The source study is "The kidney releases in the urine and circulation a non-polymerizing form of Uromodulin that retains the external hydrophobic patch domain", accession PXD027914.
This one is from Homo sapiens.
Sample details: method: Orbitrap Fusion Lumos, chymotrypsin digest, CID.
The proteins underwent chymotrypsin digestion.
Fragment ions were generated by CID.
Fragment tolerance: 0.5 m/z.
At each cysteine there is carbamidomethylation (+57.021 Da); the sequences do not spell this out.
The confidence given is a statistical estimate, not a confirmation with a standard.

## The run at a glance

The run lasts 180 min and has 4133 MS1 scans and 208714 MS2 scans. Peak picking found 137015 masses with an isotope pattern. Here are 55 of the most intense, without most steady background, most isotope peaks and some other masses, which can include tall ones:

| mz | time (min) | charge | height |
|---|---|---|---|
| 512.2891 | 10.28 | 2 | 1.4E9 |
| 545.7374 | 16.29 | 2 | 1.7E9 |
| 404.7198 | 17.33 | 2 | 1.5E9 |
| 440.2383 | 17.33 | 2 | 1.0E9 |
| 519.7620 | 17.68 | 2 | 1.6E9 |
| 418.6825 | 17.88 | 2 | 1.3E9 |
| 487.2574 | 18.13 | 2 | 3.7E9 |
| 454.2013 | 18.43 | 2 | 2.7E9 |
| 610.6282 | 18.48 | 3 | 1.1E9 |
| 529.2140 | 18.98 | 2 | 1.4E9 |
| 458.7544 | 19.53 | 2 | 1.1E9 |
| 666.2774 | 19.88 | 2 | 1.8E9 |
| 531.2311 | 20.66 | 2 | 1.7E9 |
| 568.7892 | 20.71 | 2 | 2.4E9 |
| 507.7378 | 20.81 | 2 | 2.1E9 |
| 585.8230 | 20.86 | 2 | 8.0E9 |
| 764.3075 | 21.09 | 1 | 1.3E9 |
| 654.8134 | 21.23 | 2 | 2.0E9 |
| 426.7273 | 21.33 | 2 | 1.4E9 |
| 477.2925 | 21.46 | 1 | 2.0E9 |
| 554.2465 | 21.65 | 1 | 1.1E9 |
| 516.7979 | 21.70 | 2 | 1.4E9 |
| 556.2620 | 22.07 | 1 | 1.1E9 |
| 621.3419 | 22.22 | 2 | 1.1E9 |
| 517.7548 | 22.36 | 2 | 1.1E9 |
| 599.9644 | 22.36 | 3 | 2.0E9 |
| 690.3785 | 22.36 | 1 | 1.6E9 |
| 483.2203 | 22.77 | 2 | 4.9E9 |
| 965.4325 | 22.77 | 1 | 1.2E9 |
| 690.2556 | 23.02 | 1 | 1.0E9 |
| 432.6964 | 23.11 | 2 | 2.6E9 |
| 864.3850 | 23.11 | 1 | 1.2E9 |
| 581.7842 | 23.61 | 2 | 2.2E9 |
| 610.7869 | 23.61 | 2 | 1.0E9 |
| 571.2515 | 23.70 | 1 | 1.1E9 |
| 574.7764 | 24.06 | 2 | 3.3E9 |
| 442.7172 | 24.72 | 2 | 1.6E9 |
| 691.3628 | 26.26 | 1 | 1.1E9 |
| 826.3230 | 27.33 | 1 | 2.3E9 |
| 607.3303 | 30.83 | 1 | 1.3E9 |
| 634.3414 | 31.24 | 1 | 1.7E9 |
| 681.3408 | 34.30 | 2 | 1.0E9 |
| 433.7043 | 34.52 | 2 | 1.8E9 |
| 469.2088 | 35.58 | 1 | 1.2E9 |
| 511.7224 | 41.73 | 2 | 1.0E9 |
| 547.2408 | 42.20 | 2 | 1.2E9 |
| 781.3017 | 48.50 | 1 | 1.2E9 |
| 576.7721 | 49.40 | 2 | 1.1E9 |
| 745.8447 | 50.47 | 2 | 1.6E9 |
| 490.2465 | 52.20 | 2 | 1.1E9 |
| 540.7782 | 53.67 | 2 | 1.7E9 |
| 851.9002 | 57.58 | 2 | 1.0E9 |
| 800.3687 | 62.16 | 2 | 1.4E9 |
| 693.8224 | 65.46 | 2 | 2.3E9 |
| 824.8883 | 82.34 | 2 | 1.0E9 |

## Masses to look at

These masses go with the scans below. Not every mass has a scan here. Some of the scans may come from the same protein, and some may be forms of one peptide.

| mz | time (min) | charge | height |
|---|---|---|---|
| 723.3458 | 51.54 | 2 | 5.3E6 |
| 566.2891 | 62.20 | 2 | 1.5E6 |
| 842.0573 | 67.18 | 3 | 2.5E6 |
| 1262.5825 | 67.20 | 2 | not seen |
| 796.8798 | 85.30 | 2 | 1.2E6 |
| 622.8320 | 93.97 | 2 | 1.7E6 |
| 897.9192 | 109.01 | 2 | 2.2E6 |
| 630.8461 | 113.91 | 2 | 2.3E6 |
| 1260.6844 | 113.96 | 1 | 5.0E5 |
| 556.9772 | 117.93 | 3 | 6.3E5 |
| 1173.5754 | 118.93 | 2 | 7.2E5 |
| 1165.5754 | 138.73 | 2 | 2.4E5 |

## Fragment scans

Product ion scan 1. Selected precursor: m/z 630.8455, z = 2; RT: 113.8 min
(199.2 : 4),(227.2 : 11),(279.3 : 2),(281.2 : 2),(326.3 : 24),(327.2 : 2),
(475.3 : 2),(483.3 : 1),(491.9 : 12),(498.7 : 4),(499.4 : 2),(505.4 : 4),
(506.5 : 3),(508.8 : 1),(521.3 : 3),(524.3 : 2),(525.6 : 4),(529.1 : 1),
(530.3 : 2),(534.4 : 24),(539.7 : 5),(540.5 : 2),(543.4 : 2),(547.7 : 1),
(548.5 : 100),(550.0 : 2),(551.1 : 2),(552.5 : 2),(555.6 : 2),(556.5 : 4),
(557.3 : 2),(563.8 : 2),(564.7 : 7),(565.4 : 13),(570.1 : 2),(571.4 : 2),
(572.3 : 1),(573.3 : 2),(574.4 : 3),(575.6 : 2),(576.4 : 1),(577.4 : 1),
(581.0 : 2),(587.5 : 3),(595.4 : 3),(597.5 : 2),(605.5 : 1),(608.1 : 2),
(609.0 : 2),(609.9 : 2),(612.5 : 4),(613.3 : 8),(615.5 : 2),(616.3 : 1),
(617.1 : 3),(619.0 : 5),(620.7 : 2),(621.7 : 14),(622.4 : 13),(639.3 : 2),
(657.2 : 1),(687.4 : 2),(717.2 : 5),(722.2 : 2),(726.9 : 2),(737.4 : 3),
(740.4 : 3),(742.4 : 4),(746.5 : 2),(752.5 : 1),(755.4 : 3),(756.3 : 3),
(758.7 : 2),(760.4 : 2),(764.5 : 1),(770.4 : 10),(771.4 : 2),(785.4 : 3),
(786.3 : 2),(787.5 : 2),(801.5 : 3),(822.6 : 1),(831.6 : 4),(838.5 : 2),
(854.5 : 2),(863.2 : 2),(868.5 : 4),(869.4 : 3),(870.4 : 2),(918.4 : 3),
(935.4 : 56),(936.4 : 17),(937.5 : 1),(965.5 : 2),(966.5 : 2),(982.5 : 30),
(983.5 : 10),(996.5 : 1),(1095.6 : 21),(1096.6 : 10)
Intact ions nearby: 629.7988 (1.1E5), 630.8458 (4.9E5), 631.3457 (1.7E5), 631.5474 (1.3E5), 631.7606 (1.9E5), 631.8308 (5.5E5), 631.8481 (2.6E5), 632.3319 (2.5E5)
Peak annotations: 279.3 = y2 +IF, 521.3 = y4 +QN, 622.4 = y5 +T, 737.4 = y6 +D, 838.5 = y7 +T, 935.4 = y8 +P, 227.2 = b2 +II, 326.3 = b3 +V, 524.3 = b5 +PT, 639.3 = b6 +D, 740.4 = b7 +T, 868.5 = b8 +Q, 982.5 = b9 +N, 1095.6 = b10 +I, 918.4 = y8-NH3, 965.5 = b9-NH3, 199.2 = a2, 621.7 = precursor-H2O++, 936.4 = y8 M+1, 983.5 = b9 M+1, 1096.6 = b10 M+1
Match: IIVPTDTQNIF (99%)
Protein: Alpha-1-antichymotrypsin (SERPINA3, P01011)

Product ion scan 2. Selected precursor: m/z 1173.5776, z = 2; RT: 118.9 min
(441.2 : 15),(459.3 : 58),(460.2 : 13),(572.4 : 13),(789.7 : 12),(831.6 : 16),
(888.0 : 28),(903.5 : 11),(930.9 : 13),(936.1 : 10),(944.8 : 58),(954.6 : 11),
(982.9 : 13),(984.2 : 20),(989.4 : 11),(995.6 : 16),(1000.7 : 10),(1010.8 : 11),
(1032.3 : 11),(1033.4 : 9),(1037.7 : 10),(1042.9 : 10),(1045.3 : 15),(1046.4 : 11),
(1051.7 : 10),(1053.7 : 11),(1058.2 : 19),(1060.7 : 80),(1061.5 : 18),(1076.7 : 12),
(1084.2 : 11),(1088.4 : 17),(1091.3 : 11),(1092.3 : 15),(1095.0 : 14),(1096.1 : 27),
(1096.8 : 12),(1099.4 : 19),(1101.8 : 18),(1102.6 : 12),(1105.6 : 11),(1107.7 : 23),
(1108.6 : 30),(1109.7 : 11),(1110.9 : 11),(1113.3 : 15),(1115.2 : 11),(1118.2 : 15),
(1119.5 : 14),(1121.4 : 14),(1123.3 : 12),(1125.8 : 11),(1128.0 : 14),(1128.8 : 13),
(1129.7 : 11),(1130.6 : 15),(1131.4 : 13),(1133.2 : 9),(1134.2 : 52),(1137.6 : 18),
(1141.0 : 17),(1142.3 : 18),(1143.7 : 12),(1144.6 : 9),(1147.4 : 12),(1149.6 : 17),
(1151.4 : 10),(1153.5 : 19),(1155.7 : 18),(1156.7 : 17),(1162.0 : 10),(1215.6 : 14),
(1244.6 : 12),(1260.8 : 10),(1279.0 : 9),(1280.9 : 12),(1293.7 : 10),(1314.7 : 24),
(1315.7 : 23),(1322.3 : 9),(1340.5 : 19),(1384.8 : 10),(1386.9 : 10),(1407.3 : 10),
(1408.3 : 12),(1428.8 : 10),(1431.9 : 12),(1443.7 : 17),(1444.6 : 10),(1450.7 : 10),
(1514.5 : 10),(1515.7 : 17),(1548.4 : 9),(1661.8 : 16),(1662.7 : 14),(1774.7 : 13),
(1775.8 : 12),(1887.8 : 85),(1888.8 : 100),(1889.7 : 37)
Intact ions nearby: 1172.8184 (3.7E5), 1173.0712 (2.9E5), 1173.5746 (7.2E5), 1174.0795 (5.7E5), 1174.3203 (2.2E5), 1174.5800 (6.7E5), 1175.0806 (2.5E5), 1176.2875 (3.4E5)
Peak annotations: 459.3 = y4, 572.4 = y5 +L, 903.5 = y8 +AM(+15.99)L, 1260.8 = y11 +EVE, 954.6 = y16++, 1060.7 = y18++ +PD, 1215.6 = b10, 1314.7 = b11 +V, 1443.7 = b12 +E, 1514.5 = b13 +A, 1661.8 = b14 +M(+15.99), 1774.7 = b15 +L, 1887.8 = b16 +L, 944.8 = b16++, 460.2 = y4 M+1, 1315.7 = b11 M+1, 1444.6 = b12 M+1, 1662.7 = b14 M+1, 1775.8 = b15 M+1, 1888.8 = b16 M+1
Match: ILPDQDKM(+15.99)EEVEAM(+15.99)LLPETL (99%)
Protein: Alpha-1-antichymotrypsin (SERPINA3, P01011)

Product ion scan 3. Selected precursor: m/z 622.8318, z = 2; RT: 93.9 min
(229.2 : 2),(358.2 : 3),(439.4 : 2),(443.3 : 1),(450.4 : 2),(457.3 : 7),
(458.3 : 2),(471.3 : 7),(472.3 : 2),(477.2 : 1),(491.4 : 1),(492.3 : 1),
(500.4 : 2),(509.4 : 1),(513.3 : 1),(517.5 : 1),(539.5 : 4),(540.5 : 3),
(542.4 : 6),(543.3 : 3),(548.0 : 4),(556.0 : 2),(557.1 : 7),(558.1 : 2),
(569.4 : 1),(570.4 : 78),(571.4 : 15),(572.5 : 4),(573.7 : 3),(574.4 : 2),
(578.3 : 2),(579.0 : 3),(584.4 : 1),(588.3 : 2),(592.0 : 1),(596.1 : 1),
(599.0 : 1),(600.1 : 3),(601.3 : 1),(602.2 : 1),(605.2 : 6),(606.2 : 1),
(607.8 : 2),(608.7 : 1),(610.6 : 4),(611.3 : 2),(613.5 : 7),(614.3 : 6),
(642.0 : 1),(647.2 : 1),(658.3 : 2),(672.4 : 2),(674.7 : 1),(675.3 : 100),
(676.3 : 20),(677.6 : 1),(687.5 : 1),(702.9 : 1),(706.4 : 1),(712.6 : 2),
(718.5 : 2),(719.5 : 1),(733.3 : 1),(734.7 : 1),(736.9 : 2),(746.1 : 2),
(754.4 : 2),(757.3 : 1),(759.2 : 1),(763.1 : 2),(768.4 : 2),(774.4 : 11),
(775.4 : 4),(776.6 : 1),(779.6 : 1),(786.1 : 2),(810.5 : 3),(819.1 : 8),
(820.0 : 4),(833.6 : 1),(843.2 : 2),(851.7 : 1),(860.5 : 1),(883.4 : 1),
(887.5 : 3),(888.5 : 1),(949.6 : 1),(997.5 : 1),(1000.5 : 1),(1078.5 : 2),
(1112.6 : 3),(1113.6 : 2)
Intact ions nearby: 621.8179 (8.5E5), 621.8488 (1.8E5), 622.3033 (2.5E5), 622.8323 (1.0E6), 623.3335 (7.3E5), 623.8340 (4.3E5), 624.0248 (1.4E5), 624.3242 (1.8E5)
Peak annotations: 675.3 = y6, 774.4 = y7 +V, 887.5 = y8 +I, 358.2 = b3 +LMI, 471.3 = b4 +I, 570.4 = b5 +V, 1112.6 = b10, 542.4 = a5, 472.3 = b4 M+1, 571.4 = b5 M+1, 676.3 = y6 M+1, 775.4 = y7 M+1, 888.5 = y8 M+1
Match: LMIIVPTDTQN (99%)
Protein: Alpha-1-antichymotrypsin (SERPINA3, P01011)

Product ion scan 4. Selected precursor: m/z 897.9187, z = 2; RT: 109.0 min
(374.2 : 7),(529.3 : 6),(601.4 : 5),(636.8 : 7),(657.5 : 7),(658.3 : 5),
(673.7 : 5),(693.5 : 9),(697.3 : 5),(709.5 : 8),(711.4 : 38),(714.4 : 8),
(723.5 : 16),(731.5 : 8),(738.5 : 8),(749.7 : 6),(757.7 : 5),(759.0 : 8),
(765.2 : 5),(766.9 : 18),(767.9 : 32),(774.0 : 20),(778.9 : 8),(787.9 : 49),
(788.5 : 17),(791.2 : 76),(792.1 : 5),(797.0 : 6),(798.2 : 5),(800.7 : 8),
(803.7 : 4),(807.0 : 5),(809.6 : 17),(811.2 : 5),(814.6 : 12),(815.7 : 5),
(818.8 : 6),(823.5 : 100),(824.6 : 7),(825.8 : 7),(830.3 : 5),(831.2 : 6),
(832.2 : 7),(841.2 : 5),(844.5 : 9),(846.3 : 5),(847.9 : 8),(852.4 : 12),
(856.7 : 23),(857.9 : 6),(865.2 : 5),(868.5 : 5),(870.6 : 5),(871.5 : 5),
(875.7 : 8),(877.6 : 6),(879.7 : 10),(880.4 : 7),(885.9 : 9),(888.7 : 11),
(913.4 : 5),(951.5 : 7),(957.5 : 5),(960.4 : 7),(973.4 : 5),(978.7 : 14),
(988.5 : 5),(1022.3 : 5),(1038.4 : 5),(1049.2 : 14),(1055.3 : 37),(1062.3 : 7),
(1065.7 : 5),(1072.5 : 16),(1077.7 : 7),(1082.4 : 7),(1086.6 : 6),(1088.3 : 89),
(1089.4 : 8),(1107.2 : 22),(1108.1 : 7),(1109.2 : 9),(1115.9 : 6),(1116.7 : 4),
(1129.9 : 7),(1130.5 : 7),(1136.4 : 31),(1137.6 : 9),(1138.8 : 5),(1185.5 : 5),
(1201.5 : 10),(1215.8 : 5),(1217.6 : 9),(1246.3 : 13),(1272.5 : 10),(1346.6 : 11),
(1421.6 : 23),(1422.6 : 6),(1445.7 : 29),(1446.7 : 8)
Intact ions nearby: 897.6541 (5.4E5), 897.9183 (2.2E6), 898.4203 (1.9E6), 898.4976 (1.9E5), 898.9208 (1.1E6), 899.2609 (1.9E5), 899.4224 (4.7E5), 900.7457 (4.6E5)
Peak annotations: 1421.6 = y12, 711.4 = y12++, 767.9 = y13++ +L, 374.2 = b3 +FIL, 714.4 = b6 +PDQ, 957.5 = b8 +DK, 1088.3 = b9 +M, 1217.6 = b10 +E, 1346.6 = b11 +E, 1445.7 = b12 +V, 723.5 = b12++, 787.9 = b13++ +E, 823.5 = b14++ +A, 759.0 = y13-H2O++, 697.3 = b6-NH3, 888.7 = precursor-H2O++, 1089.4 = b9 M+1, 1422.6 = y12 M+1, 1446.7 = b12 M+1
Match: FILPDQDKMEEVEAM (99%)
Protein: Alpha-1-antichymotrypsin (SERPINA3, P01011)

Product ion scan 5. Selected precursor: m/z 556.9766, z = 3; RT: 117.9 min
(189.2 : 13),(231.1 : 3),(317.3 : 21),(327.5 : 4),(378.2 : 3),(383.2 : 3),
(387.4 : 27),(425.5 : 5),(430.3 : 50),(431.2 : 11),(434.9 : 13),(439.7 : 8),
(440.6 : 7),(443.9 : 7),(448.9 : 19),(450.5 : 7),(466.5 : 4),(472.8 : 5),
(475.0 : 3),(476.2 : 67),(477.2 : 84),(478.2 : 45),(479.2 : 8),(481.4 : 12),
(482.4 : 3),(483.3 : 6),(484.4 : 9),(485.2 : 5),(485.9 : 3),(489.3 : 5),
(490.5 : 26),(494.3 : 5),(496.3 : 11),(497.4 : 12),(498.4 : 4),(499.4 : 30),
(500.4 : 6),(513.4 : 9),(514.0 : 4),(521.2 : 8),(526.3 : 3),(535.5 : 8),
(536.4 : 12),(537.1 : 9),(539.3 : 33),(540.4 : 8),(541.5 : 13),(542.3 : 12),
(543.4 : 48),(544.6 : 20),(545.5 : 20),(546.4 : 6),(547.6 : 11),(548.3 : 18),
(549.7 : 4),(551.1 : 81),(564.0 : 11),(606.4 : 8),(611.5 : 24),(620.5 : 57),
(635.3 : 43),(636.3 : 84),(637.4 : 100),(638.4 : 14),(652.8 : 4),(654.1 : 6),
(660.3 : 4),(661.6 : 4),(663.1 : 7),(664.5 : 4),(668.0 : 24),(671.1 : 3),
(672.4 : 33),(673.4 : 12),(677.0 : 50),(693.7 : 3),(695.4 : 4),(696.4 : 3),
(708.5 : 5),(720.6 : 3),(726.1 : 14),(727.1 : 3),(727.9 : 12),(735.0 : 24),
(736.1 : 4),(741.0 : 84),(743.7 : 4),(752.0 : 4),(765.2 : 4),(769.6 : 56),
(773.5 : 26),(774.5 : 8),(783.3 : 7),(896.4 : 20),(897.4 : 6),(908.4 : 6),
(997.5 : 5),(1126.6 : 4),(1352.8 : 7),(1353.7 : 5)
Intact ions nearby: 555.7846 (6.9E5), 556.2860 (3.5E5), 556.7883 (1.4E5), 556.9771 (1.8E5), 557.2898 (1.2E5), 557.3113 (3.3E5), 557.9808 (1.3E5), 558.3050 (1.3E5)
Peak annotations: 189.2 = y2 +GL, 317.3 = y3 +K, 430.3 = y4 +L, 543.4 = y5 +I, 672.4 = y6 +E, 773.5 = y7 +T, 387.4 = y7++, 443.9 = y8++ +L, 671.1 = y12++, 735.0 = y14++ +GA, 783.3 = b8, 896.4 = b9 +L, 448.9 = b9++, 997.5 = b10 +T, 499.4 = b10++, 1126.6 = b11 +E, 564.0 = b11++, 620.5 = b12++ +I, 1352.8 = b13 +L, 677.0 = b13++, 741.0 = b14++ +K, 769.6 = b15++ +G, 513.4 = b15+++, 434.9 = y8-H2O++, 726.1 = y14-H2O++, 439.7 = b9-H2O++, 611.5 = b12-H2O++, 668.0 = b13-H2O++, 490.5 = b10-H2O++ or y14+++, 551.1 = precursor-H2O+++, 431.2 = y4 M+1, 673.4 = y6 M+1, 774.5 = y7 M+1, 897.4 = b9 M+1, 1353.7 = b13 M+1
Match: SLGAHN(+0.98)TTLTEILKGL (95%)
Protein: Alpha-1-antichymotrypsin (SERPINA3, P01011)

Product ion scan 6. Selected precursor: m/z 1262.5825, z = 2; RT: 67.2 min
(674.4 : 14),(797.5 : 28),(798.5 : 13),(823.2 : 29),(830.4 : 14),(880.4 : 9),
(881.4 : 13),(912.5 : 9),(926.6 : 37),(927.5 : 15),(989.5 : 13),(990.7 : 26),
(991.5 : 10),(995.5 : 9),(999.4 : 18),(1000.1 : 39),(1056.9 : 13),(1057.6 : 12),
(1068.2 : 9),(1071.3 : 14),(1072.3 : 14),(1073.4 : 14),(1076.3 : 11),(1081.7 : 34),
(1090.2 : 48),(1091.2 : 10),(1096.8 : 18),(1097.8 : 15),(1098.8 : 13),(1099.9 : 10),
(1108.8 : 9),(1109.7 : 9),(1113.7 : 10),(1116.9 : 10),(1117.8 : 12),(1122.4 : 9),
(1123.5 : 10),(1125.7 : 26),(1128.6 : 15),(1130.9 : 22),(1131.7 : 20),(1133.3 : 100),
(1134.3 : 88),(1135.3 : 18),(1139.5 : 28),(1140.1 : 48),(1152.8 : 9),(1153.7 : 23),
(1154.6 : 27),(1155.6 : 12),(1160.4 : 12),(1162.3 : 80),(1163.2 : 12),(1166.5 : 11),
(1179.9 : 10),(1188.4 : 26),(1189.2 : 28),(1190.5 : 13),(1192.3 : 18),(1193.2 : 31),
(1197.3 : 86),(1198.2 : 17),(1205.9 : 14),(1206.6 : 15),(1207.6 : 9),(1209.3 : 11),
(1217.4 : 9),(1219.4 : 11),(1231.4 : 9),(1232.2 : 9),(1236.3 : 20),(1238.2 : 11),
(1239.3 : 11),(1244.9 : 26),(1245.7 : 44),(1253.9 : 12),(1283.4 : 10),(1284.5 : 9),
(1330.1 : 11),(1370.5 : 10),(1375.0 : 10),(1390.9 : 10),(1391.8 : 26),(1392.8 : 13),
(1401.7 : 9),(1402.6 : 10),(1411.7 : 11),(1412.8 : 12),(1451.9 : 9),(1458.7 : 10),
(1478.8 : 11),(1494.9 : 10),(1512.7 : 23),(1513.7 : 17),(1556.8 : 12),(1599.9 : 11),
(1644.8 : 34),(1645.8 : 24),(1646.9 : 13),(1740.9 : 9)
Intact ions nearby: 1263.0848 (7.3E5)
Peak annotations: 797.5 = y7, 912.5 = y8 +D, 1154.6 = y10 +NQ, 1283.4 = y11 +E, 1411.7 = y12 +Q, 1512.7 = y13 +T, 1162.3 = y20++, 1370.5 = b12, 1090.2 = b19++, 1197.3 = b21++ +VD, 881.4 = b8-H2O, 995.5 = b9-NH3, 1113.7 = b10 or y19++, 798.5 = y7 M+1, 1155.6 = y10 M+1, 1284.5 = y11 M+1, 1412.8 = y12 M+1, 1513.7 = y13 M+1
Match: NSPLDEENLTQENQDRGTHVDL (99%)
Protein: Alpha-1-antichymotrypsin (SERPINA3, P01011)

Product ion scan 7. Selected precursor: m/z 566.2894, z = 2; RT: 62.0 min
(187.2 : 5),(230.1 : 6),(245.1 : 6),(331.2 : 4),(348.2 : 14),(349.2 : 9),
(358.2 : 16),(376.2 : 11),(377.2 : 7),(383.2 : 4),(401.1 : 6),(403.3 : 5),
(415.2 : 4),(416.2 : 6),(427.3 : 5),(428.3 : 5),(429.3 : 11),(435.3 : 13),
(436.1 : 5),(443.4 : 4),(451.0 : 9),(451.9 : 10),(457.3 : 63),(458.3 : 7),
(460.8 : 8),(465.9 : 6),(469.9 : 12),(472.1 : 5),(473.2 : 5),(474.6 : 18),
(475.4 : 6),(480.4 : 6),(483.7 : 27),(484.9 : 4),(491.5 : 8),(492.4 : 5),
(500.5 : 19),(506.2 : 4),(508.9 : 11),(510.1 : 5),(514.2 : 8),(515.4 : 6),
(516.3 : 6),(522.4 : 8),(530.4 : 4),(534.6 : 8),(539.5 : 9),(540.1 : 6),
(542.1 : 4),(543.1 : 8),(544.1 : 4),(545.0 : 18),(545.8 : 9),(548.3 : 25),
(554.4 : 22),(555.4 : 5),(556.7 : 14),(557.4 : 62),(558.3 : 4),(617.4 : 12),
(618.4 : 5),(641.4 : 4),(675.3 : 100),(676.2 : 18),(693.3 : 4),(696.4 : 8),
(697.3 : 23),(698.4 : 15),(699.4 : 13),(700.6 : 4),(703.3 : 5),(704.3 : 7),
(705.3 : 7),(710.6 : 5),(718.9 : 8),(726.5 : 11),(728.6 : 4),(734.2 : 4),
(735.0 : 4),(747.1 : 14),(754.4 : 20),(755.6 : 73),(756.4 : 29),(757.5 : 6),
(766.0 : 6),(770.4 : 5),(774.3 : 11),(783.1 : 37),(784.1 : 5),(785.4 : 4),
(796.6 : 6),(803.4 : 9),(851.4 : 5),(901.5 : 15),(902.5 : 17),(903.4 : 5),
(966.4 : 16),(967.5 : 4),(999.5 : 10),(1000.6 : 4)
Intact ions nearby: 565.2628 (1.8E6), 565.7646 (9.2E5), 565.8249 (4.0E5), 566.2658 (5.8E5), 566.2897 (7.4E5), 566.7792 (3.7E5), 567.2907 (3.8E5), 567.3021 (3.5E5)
Relative to scan 3, the neutral mass is about 113.08 Da lighter. Recurring here: scan 3's y6 and y7. Shifted by that mass: that scan's b3 to 245.1 (b2 here), b4 to 358.2 (b3 here), b5 to 457.3 (b4 here), b10 to 999.5 (b9 here).
Peak annotations: 675.3 = y6, 774.3 = y7 +V, 245.1 = b2 +MI, 358.2 = b3 +I, 457.3 = b4 +V, 554.4 = b5 +P, 770.4 = b7 +TD, 999.5 = b9 +TQ, 429.3 = a4, 557.4 = precursor-H2O++, 458.3 = b4 M+1, 555.4 = b5 M+1, 676.2 = y6 M+1
Match: MIIVPTDTQN (99%)
Protein: Alpha-1-antichymotrypsin (SERPINA3, P01011)

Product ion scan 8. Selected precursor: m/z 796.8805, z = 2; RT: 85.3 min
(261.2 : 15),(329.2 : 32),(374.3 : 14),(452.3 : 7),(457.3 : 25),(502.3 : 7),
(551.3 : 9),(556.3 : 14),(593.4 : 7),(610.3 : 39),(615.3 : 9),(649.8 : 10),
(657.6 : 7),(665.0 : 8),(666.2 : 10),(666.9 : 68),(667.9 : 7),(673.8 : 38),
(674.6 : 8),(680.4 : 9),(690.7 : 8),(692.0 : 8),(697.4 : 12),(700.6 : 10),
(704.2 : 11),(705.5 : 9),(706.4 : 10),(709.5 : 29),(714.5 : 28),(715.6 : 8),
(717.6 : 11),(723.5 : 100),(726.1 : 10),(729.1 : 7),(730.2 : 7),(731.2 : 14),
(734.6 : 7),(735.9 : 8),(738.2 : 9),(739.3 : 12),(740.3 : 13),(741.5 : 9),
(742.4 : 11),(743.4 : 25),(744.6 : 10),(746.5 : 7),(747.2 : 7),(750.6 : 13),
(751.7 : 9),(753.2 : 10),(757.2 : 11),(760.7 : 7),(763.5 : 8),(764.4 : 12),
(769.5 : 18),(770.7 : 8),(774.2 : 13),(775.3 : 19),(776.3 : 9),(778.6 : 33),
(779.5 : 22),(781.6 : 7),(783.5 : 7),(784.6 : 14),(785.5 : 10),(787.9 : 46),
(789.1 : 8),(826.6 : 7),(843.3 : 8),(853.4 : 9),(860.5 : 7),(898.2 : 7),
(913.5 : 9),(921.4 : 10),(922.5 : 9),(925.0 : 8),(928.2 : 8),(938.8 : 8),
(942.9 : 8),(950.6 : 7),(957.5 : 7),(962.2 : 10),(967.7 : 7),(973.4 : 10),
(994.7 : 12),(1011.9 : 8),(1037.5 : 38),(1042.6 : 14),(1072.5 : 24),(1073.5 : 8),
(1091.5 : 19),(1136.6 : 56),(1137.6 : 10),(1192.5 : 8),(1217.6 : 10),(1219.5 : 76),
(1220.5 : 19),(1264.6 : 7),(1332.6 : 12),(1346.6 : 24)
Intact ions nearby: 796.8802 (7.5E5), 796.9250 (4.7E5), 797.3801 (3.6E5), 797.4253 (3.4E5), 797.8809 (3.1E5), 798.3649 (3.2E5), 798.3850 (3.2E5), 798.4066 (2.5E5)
Relative to scan 4, this peptide measures about 202.08 Da lighter. Recurring here: that scan's b3, b8, b10 and b11. Shifted by that mass, divided by the ion's charge: scan 4's y12 to 1219.5 (y10 here), y12++ to 610.3 (y10++ here), y13++ to 666.9 (y11++ here).
Peak annotations: 764.4 = y6, 1219.5 = y10, 610.3 = y10++, 1332.6 = y11 +L, 666.9 = y11++, 261.2 = b2 +FI, 374.3 = b3 +L, 957.5 = b8, 1217.6 = b10 +ME, 1346.6 = b11 +E, 673.8 = b11++, 746.5 = y6-H2O, 697.4 = b6-NH3, 723.5 = y12++ or b12++, 787.9 = precursor-H2O++, 1220.5 = y10 M+1
Match: FILPDQDKMEEVE (98%)
Protein: Alpha-1-antichymotrypsin (SERPINA3, P01011)

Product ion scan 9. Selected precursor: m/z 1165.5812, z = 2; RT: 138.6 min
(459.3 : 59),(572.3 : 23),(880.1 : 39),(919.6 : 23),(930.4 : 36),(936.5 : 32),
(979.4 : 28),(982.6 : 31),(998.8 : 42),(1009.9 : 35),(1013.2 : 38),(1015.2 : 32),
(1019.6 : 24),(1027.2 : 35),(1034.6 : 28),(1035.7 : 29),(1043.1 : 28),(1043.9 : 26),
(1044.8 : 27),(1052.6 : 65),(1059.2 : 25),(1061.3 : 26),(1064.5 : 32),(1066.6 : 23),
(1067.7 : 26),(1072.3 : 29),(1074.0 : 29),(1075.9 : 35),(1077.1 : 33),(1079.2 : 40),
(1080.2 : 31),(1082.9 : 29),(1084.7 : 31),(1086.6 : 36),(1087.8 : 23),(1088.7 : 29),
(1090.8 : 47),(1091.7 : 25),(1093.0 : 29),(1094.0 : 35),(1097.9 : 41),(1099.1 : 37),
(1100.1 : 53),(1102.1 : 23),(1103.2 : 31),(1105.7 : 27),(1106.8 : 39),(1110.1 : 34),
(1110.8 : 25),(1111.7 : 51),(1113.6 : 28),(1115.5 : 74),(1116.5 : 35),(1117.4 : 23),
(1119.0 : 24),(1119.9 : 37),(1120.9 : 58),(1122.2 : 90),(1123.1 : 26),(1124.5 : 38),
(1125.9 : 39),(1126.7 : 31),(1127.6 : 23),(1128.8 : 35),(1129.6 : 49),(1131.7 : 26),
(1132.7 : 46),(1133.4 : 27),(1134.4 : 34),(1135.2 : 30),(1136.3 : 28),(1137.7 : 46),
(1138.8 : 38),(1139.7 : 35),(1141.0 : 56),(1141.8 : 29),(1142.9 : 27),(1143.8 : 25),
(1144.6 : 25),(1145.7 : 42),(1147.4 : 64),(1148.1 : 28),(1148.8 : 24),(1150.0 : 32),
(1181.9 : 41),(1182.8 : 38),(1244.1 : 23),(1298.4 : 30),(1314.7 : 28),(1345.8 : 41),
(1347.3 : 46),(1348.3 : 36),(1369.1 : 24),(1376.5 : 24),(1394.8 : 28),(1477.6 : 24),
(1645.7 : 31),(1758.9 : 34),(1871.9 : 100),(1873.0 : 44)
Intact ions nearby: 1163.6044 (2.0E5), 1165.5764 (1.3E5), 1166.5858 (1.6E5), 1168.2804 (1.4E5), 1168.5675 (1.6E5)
Against scan 2, this peptide measures about 15.99 Da lighter. Recurring here: scan 2's b11, y4 and y5. Shifted by that mass, divided by the ion's charge: that scan's b14 to 1645.7, b15 to 1758.9, b16 to 1871.9, y18++ to 1052.6.
Peak annotations: 459.3 = y4, 572.3 = y5 +L, 1115.5 = y10, 1052.6 = y18++, 1086.6 = b9, 1314.7 = b11 +EV, 1645.7 = b14 +EAM, 1758.9 = b15 +L, 1871.9 = b16 +L, 1116.5 = y10 M+1, 1873.0 = b16 M+1
Match: ILPDQDKM(+15.99)EEVEAMLLPETL (90%)
Protein: Alpha-1-antichymotrypsin (SERPINA3, P01011)

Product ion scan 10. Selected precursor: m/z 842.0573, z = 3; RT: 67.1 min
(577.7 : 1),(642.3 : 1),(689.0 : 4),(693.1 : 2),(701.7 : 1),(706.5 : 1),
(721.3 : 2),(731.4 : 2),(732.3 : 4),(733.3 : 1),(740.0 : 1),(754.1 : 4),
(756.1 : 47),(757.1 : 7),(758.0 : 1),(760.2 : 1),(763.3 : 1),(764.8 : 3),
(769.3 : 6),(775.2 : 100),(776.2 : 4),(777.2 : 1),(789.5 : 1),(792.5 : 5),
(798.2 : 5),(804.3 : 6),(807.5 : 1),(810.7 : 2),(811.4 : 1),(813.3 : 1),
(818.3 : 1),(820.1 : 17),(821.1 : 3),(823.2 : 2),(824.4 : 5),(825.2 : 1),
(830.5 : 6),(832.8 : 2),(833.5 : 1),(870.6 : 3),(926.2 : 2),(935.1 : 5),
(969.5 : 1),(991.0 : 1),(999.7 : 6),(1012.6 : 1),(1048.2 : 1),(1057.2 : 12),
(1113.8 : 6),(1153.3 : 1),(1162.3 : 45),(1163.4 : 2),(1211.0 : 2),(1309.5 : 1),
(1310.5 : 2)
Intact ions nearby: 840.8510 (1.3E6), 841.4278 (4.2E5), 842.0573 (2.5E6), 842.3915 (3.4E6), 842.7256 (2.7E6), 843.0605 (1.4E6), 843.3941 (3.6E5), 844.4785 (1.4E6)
Peak annotations: 870.6 = y15++, 935.1 = y16++ +E, 999.7 = y17++ +E, 1057.2 = y18++ +D, 1162.3 = y20++ +PL, 775.2 = y20+++
Match: NSPLDEENLTQENQDRGTHVDL (90%)
Protein: Alpha-1-antichymotrypsin (SERPINA3, P01011)

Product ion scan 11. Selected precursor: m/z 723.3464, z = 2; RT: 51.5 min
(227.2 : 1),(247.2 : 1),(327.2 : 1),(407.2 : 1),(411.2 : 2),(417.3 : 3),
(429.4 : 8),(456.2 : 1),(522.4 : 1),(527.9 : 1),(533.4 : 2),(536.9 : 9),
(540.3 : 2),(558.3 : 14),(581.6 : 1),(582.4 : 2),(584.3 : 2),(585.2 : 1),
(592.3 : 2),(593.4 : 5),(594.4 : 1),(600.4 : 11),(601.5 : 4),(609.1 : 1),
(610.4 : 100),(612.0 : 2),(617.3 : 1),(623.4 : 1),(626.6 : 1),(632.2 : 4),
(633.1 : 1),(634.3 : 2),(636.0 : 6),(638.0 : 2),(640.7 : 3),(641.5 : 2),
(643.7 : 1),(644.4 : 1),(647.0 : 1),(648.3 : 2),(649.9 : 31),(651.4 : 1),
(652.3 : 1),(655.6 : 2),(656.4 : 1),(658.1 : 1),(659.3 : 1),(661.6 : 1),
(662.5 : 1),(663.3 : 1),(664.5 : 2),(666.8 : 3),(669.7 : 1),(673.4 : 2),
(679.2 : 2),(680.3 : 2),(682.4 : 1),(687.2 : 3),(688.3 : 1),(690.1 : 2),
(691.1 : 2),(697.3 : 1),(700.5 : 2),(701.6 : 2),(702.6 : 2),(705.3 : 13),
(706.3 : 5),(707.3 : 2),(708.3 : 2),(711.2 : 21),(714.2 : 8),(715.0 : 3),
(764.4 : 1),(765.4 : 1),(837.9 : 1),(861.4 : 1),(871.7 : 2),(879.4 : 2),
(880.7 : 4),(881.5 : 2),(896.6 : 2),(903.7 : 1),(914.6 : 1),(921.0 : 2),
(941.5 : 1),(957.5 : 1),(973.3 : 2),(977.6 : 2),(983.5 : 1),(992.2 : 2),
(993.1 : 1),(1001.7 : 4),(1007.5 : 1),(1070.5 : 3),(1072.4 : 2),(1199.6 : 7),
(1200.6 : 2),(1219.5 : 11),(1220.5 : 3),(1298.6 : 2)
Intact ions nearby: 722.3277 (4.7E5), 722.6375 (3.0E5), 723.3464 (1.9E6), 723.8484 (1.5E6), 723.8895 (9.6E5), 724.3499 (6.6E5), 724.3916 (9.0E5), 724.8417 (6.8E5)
Against scan 8, this peptide measures about 147.07 Da lighter. Shared peaks include scan 8's y10, y10++ and y11++. Moved by the same mass, divided by the ion's charge: scan 8's b10 to 1070.5 (b9 here), b11 to 1199.6 (b10 here), b11++ to 600.4 (b10++ here).
Peak annotations: 1219.5 = y10, 610.4 = y10++, 666.8 = y11++ +L, 1070.5 = b9, 1199.6 = b10 +E, 600.4 = b10++, 649.9 = b11++ +V, 664.5 = b6-H2O, 1200.6 = b10 M+1, 1220.5 = y10 M+1
Match: ILPDQDKMEEVE (99%)
Protein: Alpha-1-antichymotrypsin (SERPINA3, P01011)

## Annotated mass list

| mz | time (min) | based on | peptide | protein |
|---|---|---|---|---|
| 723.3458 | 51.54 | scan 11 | ILPDQDKMEEVE | SERPINA3 |
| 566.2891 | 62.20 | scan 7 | MIIVPTDTQN | SERPINA3 |
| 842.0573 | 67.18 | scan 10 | NSPLDEENLTQENQDRGTHVDL | SERPINA3 |
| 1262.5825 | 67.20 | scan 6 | NSPLDEENLTQENQDRGTHVDL | SERPINA3 |
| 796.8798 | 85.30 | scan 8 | FILPDQDKMEEVE | SERPINA3 |
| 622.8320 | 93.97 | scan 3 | LMIIVPTDTQN | SERPINA3 |
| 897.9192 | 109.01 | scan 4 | FILPDQDKMEEVEAM | SERPINA3 |
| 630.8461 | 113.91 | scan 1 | IIVPTDTQNIF | SERPINA3 |
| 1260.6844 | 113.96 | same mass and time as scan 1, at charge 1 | IIVPTDTQNIF | SERPINA3 |
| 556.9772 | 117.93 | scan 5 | SLGAHN(+0.98)TTLTEILKGL | SERPINA3 |
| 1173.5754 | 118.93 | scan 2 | ILPDQDKM(+15.99)EEVEAM(+15.99)LLPETL | SERPINA3 |
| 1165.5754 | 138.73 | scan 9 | ILPDQDKM(+15.99)EEVEAMLLPETL | SERPINA3 |

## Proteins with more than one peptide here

- Scans 1, 2, 3, 4, 5, 6, 7, 8, 9, 10 and 11: 9 peptides of Alpha-1-antichymotrypsin (SERPINA3, P01011). These scans cover residues 26-47, 88-103, 276-296 and 400-412 of its 423 residues.